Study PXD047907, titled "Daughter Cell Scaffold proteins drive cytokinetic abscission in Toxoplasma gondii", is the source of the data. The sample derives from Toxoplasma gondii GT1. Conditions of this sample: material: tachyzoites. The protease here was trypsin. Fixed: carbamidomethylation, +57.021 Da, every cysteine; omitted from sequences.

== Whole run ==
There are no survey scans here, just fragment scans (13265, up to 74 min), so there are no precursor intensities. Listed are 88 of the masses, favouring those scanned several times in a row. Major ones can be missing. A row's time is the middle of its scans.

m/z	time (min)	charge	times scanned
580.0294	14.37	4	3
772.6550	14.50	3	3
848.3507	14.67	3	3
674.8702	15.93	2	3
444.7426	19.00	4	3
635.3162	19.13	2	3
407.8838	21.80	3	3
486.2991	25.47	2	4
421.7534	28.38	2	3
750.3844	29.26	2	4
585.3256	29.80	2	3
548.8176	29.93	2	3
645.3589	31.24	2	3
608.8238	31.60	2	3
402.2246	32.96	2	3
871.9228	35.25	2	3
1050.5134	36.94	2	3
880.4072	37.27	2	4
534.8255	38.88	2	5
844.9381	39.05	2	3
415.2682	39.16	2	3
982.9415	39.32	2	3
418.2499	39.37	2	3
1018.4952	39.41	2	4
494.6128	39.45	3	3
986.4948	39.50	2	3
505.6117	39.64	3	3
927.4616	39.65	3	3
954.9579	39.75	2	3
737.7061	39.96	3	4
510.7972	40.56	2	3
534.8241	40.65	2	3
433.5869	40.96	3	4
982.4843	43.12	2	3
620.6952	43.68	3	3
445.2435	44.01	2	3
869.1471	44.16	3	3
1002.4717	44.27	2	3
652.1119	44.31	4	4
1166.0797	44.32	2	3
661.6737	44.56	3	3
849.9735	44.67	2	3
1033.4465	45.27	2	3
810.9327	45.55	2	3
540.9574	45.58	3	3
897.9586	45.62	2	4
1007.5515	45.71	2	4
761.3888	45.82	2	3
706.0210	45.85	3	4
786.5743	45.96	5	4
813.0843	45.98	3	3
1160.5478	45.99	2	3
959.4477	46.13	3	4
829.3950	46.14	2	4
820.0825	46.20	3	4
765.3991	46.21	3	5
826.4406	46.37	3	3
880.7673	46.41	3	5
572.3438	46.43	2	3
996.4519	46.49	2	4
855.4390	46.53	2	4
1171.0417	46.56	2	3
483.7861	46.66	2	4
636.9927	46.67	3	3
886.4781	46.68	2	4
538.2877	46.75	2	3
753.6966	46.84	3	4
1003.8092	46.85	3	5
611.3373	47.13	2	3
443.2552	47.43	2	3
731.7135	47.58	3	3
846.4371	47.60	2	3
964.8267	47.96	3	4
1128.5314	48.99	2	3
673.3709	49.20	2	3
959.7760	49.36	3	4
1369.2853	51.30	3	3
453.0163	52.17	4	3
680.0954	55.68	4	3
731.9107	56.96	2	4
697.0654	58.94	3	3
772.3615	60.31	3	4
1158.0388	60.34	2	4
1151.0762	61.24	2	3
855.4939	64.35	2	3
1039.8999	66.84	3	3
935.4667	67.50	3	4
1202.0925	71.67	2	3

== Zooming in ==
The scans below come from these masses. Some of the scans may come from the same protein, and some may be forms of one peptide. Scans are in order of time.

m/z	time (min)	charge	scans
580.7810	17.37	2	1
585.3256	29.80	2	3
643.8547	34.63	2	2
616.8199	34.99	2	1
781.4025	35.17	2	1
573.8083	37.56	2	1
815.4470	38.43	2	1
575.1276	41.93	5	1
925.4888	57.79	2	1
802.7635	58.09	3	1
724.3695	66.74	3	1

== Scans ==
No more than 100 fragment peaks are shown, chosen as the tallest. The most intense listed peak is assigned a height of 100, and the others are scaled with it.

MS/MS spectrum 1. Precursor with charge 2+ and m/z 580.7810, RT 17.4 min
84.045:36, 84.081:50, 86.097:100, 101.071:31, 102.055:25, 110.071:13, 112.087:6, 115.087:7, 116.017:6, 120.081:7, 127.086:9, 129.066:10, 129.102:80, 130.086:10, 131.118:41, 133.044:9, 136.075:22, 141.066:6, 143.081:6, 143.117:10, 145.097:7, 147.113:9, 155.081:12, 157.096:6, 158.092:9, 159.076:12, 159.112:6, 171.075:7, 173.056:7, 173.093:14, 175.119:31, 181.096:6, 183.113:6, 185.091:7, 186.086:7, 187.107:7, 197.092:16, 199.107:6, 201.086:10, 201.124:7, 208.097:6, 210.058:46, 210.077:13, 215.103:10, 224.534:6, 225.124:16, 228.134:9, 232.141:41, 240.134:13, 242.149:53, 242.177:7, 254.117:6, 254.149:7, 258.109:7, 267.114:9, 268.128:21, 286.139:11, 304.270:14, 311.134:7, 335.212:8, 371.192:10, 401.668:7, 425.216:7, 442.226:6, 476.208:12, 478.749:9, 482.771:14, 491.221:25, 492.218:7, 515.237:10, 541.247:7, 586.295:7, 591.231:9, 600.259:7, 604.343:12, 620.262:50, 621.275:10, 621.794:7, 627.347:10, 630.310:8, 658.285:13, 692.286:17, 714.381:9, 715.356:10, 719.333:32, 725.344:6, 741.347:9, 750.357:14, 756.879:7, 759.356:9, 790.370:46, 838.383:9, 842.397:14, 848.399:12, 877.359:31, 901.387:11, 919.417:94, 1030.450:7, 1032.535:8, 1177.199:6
Hits:
  LQEAVESGDGR - 99%
Protein: Uncharacterized protein (TGGT1_226680, S7UXG0)
Peak identities: [(84.045, "Imm-E-H2O"), (86.097, "Imm-L/I"), (101.071, "Imm-Q"), (102.055, "Imm-E"), (112.087, "Imm-R-NH3"), (158.092, "y1-NH3"), (175.119, "y1"), (225.124, "b2-NH3"), (232.141, "y2"), (242.149, "b2"), (371.192, "b3"), (442.226, "b4"), (491.221, "y5"), (515.237, "y10-H2O++"), (620.262, "y6"), (719.333, "y7"), (790.370, "y8"), (919.417, "y9"), (1030.450, "y10-NH3")]

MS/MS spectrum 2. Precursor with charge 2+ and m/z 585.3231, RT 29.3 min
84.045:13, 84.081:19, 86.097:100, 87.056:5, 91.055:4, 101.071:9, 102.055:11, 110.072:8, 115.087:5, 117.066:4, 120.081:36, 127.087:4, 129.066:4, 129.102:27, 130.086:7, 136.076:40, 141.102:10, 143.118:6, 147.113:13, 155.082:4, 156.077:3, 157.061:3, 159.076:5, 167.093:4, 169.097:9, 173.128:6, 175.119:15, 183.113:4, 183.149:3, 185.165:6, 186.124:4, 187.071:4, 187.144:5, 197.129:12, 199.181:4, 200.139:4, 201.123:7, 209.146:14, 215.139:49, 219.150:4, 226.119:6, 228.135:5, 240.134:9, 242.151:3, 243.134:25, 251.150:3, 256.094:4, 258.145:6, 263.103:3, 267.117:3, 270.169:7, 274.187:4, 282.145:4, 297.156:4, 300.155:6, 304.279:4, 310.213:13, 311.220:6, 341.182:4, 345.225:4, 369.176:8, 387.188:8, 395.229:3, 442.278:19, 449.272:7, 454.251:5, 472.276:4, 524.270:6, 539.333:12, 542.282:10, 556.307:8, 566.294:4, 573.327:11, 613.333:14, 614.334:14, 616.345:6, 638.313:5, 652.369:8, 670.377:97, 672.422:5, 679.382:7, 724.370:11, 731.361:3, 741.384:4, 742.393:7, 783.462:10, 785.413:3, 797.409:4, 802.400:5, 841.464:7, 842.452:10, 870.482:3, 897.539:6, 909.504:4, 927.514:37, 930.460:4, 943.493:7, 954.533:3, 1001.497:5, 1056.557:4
Hits:
  LEGSLPPSLEK - 99%
Protein: Ribosomal protein RPL38 (TGGT1_231080, A0A125YR20)
Peak identities: [(84.045, "Imm-E-H2O"), (84.081, "Imm-K-NH3"), (86.097, "Imm-L/I"), (102.055, "Imm-E"), (129.102, "y1-H2O"), (130.086, "y1-NH3"), (147.113, "y1"), (159.076, "int. EG-CO"), (173.128, "int. SL-CO"), (183.113, "int. SL-H2O"), (187.071, "int. EG"), (201.123, "int. SL"), (215.139, "a2"), (243.134, "b2"), (258.145, "y2-H2O"), (282.145, "b3-H2O"), (300.155, "b3"), (369.176, "b4-H2O"), (387.188, "b4"), (395.229, "int. SLPP"), (524.270, "int. PPSLE"), (573.327, "y5"), (652.369, "y6-H2O"), (670.377, "y6"), (783.462, "y7"), (909.504, "y9-H2O"), (927.514, "y9"), (1056.557, "y10")]
Another precursor seems to contribute: AGVTYINAYAK (2+), giving b2 129.066, b3 228.135, y5 566.294, y6 679.382, y8 943.493

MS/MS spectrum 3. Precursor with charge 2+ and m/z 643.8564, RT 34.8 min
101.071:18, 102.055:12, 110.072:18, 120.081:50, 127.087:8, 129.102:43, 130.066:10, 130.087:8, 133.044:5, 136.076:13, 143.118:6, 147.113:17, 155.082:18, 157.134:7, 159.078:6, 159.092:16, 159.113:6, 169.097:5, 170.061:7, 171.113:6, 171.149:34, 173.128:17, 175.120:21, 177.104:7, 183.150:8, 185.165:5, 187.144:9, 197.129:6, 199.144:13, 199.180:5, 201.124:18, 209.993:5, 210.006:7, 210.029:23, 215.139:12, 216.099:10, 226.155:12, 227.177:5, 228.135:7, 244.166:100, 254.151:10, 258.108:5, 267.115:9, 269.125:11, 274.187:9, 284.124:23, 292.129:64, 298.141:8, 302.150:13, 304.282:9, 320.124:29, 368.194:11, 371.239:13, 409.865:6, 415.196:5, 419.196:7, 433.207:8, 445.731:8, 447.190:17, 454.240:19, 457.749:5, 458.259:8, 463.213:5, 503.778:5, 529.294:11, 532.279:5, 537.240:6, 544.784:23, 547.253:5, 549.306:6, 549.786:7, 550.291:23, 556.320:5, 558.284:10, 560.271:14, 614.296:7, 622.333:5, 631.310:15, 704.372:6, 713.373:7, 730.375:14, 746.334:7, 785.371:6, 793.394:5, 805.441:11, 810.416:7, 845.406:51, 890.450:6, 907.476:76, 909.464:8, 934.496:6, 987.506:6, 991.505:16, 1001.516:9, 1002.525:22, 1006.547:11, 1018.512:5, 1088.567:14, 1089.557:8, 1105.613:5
Hits:
  VVPGEYLAVDPK - 99%
Protein: Putative splicing factor 3b, subunit 3 (TGGT1_230960, A0A125YIG2)
Peak identities: [(102.055, "Imm-E"), (129.102, "y1-H2O"), (130.087, "y1-NH3"), (136.076, "Imm-Y"), (147.113, "y1"), (171.149, "a2"), (199.144, "b2"), (226.155, "y2-H2O"), (244.166, "y2"), (254.151, "int. VPG"), (284.124, "int. PGE"), (447.190, "int. PGEY"), (458.259, "y4"), (529.294, "y5"), (544.784, "y10++"), (560.271, "int. PGEYL"), (631.310, "int. PGEYLA"), (805.441, "y7"), (934.496, "y8"), (991.505, "y9"), (1088.567, "y10")]

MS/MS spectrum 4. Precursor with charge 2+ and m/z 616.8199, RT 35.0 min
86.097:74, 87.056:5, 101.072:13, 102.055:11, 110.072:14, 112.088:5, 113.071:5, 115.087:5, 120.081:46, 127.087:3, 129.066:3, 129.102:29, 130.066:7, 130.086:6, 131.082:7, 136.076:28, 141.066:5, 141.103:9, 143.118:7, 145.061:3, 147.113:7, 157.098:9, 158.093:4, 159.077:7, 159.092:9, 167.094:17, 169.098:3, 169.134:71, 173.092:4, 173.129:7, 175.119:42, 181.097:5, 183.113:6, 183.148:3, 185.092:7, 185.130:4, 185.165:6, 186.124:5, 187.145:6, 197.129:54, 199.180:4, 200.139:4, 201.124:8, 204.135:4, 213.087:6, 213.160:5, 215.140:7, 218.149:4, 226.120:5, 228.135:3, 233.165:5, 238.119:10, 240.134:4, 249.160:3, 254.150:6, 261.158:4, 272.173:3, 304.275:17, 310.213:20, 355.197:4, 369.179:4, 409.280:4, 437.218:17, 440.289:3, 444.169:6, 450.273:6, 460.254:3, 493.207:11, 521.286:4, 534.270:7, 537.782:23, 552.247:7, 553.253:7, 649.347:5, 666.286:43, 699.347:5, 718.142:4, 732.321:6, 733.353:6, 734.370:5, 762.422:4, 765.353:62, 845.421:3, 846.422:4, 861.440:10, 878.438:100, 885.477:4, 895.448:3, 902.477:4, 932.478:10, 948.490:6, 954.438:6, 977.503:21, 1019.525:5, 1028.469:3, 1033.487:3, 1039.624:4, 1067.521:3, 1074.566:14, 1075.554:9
Hits:
  GTPVLVNDFDR - 99%
Protein: monodehydroascorbate reductase (NADH) (TGGT1_255890, S7WFC7)
Peak identities: [(86.097, "Imm-L/I"), (87.056, "Imm-N"), (112.088, "Imm-R-NH3"), (120.081, "Imm-F"), (131.082, "a2"), (141.066, "b2-H2O"), (158.093, "y1-NH3"), (159.077, "b2"), (169.134, "int. PV-CO"), (175.119, "y1"), (185.165, "int. VL-CO"), (197.129, "int. PV"), (213.160, "int. VL"), (228.135, "a3"), (238.119, "b3-H2O"), (310.213, "int. PVL"), (355.197, "b4"), (409.280, "int. PVLV"), (437.218, "y3"), (450.273, "b5-H2O"), (537.782, "y9++"), (552.247, "y4"), (666.286, "y5"), (765.353, "y6"), (878.438, "y7"), (977.503, "y8"), (1074.566, "y9")]
Another precursor seems to contribute: LTAGELQGFAAR (2+), giving b2 215.140, y5 521.286, y6 649.347, y7 762.422, y9 948.490, y10 1019.525

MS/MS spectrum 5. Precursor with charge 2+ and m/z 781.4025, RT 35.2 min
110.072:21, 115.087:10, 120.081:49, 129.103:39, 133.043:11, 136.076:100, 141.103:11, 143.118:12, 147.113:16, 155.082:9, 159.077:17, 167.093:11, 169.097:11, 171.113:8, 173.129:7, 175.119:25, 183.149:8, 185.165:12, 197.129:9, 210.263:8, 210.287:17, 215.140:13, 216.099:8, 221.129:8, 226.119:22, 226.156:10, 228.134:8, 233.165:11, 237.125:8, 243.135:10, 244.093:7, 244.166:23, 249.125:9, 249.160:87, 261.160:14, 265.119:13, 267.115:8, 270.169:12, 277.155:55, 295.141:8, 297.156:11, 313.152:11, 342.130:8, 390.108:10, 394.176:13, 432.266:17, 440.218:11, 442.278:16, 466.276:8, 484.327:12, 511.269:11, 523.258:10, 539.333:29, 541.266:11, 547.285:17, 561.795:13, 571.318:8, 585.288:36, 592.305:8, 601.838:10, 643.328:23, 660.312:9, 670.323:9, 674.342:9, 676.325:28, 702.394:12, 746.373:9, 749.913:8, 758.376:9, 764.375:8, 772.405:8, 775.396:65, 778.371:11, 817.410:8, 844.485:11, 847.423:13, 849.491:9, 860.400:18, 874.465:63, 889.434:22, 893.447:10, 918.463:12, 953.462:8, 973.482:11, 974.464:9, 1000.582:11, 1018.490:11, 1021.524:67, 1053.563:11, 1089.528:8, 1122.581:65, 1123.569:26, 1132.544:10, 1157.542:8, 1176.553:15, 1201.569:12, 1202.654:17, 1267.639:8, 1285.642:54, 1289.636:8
Hits:
  YLYTFVVEDREK - 99%
Protein: Ribosomal protein RPL38 (TGGT1_231080, A0A125YR20)
Peak identities: [(120.081, "Imm-F"), (129.103, "y1-H2O"), (136.076, "Imm-Y"), (147.113, "y1"), (221.129, "int. TF-CO"), (237.125, "int. YT-CO"), (249.125, "int. TF"), (249.160, "a2"), (265.119, "int. YT"), (277.155, "b2"), (440.218, "b3"), (511.269, "y8++"), (523.258, "b4-H2O"), (541.266, "b4"), (547.285, "y4"), (561.795, "y9++"), (643.328, "y10++"), (670.323, "b5-H2O"), (676.325, "y5"), (758.376, "y6-NH3"), (775.396, "y6"), (874.465, "y7"), (1021.524, "y8"), (1122.581, "y9"), (1267.639, "y10-H2O"), (1285.642, "y10")]

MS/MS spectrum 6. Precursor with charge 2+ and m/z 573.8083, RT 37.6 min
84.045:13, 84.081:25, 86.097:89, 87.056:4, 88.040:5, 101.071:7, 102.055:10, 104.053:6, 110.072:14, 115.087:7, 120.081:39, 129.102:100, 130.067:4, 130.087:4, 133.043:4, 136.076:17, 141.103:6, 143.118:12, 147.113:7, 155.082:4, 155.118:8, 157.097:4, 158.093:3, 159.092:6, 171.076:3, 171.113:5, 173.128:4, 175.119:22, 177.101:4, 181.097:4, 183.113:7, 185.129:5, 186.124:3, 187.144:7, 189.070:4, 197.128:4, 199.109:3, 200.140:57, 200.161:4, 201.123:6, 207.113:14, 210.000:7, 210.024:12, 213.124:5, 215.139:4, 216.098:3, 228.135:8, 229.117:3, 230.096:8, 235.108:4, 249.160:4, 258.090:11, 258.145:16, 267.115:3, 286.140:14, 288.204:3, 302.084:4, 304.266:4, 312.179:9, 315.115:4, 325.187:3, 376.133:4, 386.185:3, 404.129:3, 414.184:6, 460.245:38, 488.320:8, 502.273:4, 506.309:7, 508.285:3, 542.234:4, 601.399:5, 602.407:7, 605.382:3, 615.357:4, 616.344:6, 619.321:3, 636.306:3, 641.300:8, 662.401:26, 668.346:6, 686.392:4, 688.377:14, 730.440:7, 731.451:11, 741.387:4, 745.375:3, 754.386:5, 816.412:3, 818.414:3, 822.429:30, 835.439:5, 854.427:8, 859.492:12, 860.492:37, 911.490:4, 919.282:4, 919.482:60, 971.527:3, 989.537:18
Hits:
  NLPCGVAFIR - 99%
Protein: Putative splicing factor 3b, subunit 3 (TGGT1_230960, A0A125YIG2)
Peak identities: [(86.097, "Imm-L/I"), (87.056, "a1"), (120.081, "Imm-F"), (133.043, "Imm-C(cam)"), (158.093, "y1-NH3"), (175.119, "y1"), (200.140, "a2"), (228.135, "b2"), (288.204, "y2"), (315.115, "int. PCG"), (325.187, "b3"), (414.184, "int. PCGV"), (460.245, "y8++"), (506.309, "y4"), (542.234, "b5"), (605.382, "y5"), (662.401, "y6"), (822.429, "y7"), (919.482, "y8")]

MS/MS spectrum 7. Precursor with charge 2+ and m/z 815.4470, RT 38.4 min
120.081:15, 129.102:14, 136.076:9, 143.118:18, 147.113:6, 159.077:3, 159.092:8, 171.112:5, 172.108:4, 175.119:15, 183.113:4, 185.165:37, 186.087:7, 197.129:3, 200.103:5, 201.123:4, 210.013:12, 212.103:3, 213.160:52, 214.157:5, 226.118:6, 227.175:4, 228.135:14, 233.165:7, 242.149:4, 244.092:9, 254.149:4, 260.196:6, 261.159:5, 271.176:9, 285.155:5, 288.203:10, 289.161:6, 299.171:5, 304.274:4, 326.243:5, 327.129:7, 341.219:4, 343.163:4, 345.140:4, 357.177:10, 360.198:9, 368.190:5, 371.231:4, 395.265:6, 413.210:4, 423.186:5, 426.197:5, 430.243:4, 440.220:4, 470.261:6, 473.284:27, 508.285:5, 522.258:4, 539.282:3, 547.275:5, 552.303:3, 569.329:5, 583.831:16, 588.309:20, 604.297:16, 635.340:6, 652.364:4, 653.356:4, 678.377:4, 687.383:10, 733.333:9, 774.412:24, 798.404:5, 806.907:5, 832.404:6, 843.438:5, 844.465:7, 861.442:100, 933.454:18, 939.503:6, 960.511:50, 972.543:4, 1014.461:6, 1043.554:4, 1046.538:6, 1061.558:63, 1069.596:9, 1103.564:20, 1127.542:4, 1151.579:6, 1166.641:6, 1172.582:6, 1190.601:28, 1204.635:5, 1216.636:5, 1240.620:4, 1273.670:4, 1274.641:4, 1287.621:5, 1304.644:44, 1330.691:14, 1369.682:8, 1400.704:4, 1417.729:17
Hits:
  VLLNETVSSVDLANR - 99%
Protein: monodehydroascorbate reductase (NADH) (TGGT1_255890, S7WFC7)
Peak identities: [(175.119, "y1"), (183.113, "int. TV-H2O"), (185.165, "a2"), (186.087, "int. AN"), (201.123, "int. TV"), (213.160, "b2"), (227.175, "int. LL"), (228.135, "int. LN"), (244.092, "int. NE"), (289.161, "y2"), (299.171, "int. LAN"), (326.243, "b3"), (327.129, "int. NET-H2O"), (341.219, "int. LLN"), (345.140, "int. NET"), (357.177, "int. LNE"), (360.198, "y3"), (470.261, "int. LLNE"), (473.284, "y4"), (552.303, "b5-NH3"), (569.329, "b5"), (588.309, "y5"), (652.364, "b6-H2O"), (653.356, "b6-NH3"), (687.383, "y6"), (774.412, "y7"), (843.438, "y8-H2O"), (861.442, "y8"), (960.511, "y9"), (1043.554, "y10-H2O"), (1061.558, "y10"), (1172.582, "y11-H2O"), (1190.601, "y11"), (1287.621, "y12-NH3"), (1304.644, "y12"), (1400.704, "y13-NH3"), (1417.729, "y13")]

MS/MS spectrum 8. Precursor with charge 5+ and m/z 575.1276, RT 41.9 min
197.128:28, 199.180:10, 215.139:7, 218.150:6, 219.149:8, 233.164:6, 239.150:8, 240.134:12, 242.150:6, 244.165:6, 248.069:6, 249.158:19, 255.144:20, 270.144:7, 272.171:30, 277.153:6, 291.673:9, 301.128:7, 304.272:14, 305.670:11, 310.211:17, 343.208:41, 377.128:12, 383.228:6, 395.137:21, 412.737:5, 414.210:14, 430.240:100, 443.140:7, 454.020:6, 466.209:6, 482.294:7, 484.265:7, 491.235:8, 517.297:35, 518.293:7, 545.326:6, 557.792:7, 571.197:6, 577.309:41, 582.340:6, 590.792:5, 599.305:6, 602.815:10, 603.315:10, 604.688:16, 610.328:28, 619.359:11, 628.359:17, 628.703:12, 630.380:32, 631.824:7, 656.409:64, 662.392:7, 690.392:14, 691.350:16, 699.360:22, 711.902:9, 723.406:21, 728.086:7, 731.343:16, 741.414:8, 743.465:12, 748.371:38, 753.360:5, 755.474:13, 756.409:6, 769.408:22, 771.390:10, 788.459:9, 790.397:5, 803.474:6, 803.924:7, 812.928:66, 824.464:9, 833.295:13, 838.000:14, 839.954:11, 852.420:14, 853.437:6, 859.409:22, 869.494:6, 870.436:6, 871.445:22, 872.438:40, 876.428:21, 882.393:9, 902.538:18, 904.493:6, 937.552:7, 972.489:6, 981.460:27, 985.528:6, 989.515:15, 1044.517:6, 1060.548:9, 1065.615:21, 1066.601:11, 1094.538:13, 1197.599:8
Hits:
  PVLYHLTLQKPTAIVHALQGNFSAPR - 99%
Protein: Putative splicing factor 3b, subunit 3 (TGGT1_230960, A0A125YIG2)
Peak identities: [(197.128, "b2"), (215.139, "int. LT"), (242.150, "int. LQ"), (249.158, "int. LY-CO"), (255.144, "y2-NH3"), (270.144, "int. PTA"), (272.171, "y2"), (277.153, "int. LY"), (301.128, "int. YH"), (305.670, "b5++"), (310.211, "b3"), (343.208, "y3"), (383.228, "int. PTAI"), (412.737, "b7++"), (414.210, "int. LYH"), (430.240, "y4"), (482.294, "int. PTAIV"), (577.309, "y5"), (582.340, "a5"), (590.792, "y11-NH3++"), (599.305, "y11++"), (604.688, "b16+++"), (610.328, "b5"), (619.359, "int. PTAIVH"), (628.359, "b17+++"), (691.350, "y6"), (731.343, "y7-NH3"), (748.371, "y7"), (788.459, "b14++"), (824.464, "b7"), (838.000, "b15++"), (839.954, "y16++"), (859.409, "y8-NH3"), (876.428, "y8"), (937.552, "b8"), (972.489, "y9-NH3"), (989.515, "y9"), (1060.548, "y10"), (1065.615, "b9"), (1197.599, "y11")]

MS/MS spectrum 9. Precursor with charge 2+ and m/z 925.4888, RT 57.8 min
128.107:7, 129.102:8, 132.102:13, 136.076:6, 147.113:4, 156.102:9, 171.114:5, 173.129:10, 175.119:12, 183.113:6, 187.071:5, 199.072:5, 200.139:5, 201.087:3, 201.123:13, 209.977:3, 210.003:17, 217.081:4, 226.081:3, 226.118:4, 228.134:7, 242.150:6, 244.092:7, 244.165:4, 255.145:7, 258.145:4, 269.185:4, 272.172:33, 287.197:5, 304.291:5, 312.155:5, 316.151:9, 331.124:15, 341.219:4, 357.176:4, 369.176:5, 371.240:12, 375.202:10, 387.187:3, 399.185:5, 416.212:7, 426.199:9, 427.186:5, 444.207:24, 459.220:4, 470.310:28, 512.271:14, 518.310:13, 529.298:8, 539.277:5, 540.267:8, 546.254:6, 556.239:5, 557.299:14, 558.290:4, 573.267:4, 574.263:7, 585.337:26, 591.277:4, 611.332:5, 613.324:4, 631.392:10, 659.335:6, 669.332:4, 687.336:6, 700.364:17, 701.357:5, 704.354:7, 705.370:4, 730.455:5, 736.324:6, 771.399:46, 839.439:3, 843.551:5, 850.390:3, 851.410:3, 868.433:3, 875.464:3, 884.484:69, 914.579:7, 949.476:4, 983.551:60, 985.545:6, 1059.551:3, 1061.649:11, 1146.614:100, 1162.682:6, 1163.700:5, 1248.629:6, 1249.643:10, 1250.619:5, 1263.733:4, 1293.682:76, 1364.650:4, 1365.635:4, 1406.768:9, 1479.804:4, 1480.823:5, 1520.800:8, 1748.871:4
Hits:
  LSENLFYVLADDVVPR - 99%
Protein: Putative splicing factor 3b, subunit 3 (TGGT1_230960, A0A125YIG2)
Peak identities: [(136.076, "Imm-Y"), (173.129, "a2"), (175.119, "y1"), (183.113, "b2-H2O"), (187.071, "int. AD"), (199.072, "int. SE-H2O"), (200.139, "int. NL-CO"), (201.123, "b2"), (217.081, "int. SE"), (226.081, "int. EN-H2O"), (228.134, "int. NL"), (244.092, "int. EN"), (255.145, "y2-NH3"), (272.172, "y2"), (312.155, "b3-H2O"), (331.124, "int. SEN"), (357.176, "int. ENL"), (371.240, "y3"), (375.202, "int. NLF"), (416.212, "a4"), (426.199, "b4-H2O"), (427.186, "b4-NH3"), (444.207, "b4"), (470.310, "y4"), (529.298, "a5"), (539.277, "b5-H2O"), (540.267, "b5-NH3"), (557.299, "b5"), (585.337, "y5"), (687.336, "b6-NH3"), (700.364, "y6"), (771.399, "y7"), (850.390, "b7-NH3"), (884.484, "y8"), (949.476, "b8-NH3"), (983.551, "y9"), (1146.614, "y10"), (1293.682, "y11"), (1406.768, "y12"), (1520.800, "y13")]

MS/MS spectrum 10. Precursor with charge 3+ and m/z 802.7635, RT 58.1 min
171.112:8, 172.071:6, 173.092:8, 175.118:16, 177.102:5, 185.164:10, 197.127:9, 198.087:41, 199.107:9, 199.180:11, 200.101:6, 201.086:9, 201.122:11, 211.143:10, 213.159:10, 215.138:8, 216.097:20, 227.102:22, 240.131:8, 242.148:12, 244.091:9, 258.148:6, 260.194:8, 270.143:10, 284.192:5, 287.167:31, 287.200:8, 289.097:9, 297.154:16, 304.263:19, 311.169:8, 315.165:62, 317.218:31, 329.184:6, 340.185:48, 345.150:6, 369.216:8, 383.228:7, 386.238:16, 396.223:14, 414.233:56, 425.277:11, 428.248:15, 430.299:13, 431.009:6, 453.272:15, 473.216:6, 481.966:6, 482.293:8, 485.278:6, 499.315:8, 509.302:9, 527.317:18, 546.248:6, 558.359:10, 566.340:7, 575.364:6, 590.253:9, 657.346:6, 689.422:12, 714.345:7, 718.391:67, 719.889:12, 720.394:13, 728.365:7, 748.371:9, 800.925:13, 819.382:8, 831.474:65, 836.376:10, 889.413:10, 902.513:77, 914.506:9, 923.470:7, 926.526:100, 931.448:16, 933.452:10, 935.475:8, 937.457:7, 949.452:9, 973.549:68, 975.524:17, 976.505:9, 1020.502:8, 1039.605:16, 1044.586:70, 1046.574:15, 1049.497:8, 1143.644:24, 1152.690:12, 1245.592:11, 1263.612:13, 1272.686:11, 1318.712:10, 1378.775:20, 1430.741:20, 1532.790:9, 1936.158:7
Hits:
  GSAVVIGSGFTGTEVAAALCQLGLK - 99%
Protein: monodehydroascorbate reductase (NADH) (TGGT1_255890, S7WFC7)
Peak identities: [(171.112, "int. AV"), (185.164, "int. VI-CO"), (198.087, "b3-H2O"), (213.159, "int. VI"), (216.097, "b3"), (242.148, "int. QL"), (260.194, "y2"), (289.097, "int. CQ"), (297.154, "b4-H2O"), (315.165, "b4"), (317.218, "y3"), (386.238, "a5"), (396.223, "b5-H2O"), (414.233, "b5"), (430.299, "y4"), (473.216, "int. ALCQ"), (509.302, "b6-H2O"), (527.317, "b6"), (558.359, "y5"), (718.391, "y6"), (831.474, "y7"), (902.513, "y8"), (973.549, "y9"), (976.505, "b11"), (1044.586, "y10"), (1046.574, "y21++"), (1143.644, "y11"), (1245.592, "b14-H2O"), (1263.612, "b14"), (1272.686, "y12"), (1430.741, "y14")]

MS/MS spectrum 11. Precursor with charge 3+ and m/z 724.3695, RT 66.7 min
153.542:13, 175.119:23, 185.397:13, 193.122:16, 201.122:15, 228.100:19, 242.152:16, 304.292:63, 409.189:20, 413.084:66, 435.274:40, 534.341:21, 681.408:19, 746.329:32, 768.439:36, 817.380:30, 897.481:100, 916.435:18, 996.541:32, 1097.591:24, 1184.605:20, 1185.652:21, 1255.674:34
Hits:
  SSAGSDAVAAVASTVESFVFLR - 99%
Protein: VPS9 domain-containing protein (TGGT1_281570, S7UW54)
Peak identities: [(175.119, "y1"), (201.122, "int. TV"), (228.100, "b3-H2O"), (242.152, "int. AVA"), (435.274, "y3"), (534.341, "y4"), (681.408, "y5"), (746.329, "b9"), (768.439, "y6"), (817.380, "b10"), (897.481, "y7"), (916.435, "b11"), (996.541, "y8"), (1097.591, "y9"), (1255.674, "y11")]

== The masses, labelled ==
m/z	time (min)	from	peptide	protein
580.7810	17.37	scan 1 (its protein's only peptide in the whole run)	LQEAVESGDGR	Uncharacterized protein (S7UXG0) (rests on one peptide)
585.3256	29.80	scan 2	LEGSLPPSLEK	Ribosomal protein RPL38 (A0A125YR20)
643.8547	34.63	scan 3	VVPGEYLAVDPK	Putative splicing factor 3b, subunit 3 (A0A125YIG2)
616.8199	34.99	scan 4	GTPVLVNDFDR	monodehydroascorbate reductase (NADH) (S7WFC7)
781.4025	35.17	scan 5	YLYTFVVEDREK	Ribosomal protein RPL38 (A0A125YR20)
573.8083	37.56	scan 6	NLPCGVAFIR	Putative splicing factor 3b, subunit 3 (A0A125YIG2)
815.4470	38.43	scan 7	VLLNETVSSVDLANR	monodehydroascorbate reductase (NADH) (S7WFC7)
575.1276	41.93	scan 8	PVLYHLTLQKPTAIVHALQGNFSAPR	Putative splicing factor 3b, subunit 3 (A0A125YIG2)
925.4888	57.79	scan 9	LSENLFYVLADDVVPR	Putative splicing factor 3b, subunit 3 (A0A125YIG2)
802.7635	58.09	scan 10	GSAVVIGSGFTGTEVAAALCQLGLK	monodehydroascorbate reductase (NADH) (S7WFC7)
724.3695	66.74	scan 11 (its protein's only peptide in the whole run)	SSAGSDAVAAVASTVESFVFLR	VPS9 domain-containing protein (S7UW54) (rests on one peptide)

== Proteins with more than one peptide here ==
- Scans 2 and 5: 2 peptides of Ribosomal protein RPL38 (TGGT1_231080, A0A125YR20). These scans cover residues 52-63 and 67-77 of its 84 residues.
- Scans 3, 6, 8 and 9: 4 peptides of Putative splicing factor 3b, subunit 3 (TGGT1_230960, A0A125YIG2). These scans cover residues 2-27, 115-126, 1002-1011 and 1033-1048 of its 1233 residues.
- Scans 4, 7 and 10: 3 peptides of monodehydroascorbate reductase (NADH) (TGGT1_255890, S7WFC7). These scans cover residues 316-330, 418-442 and 701-711 of its 787 residues.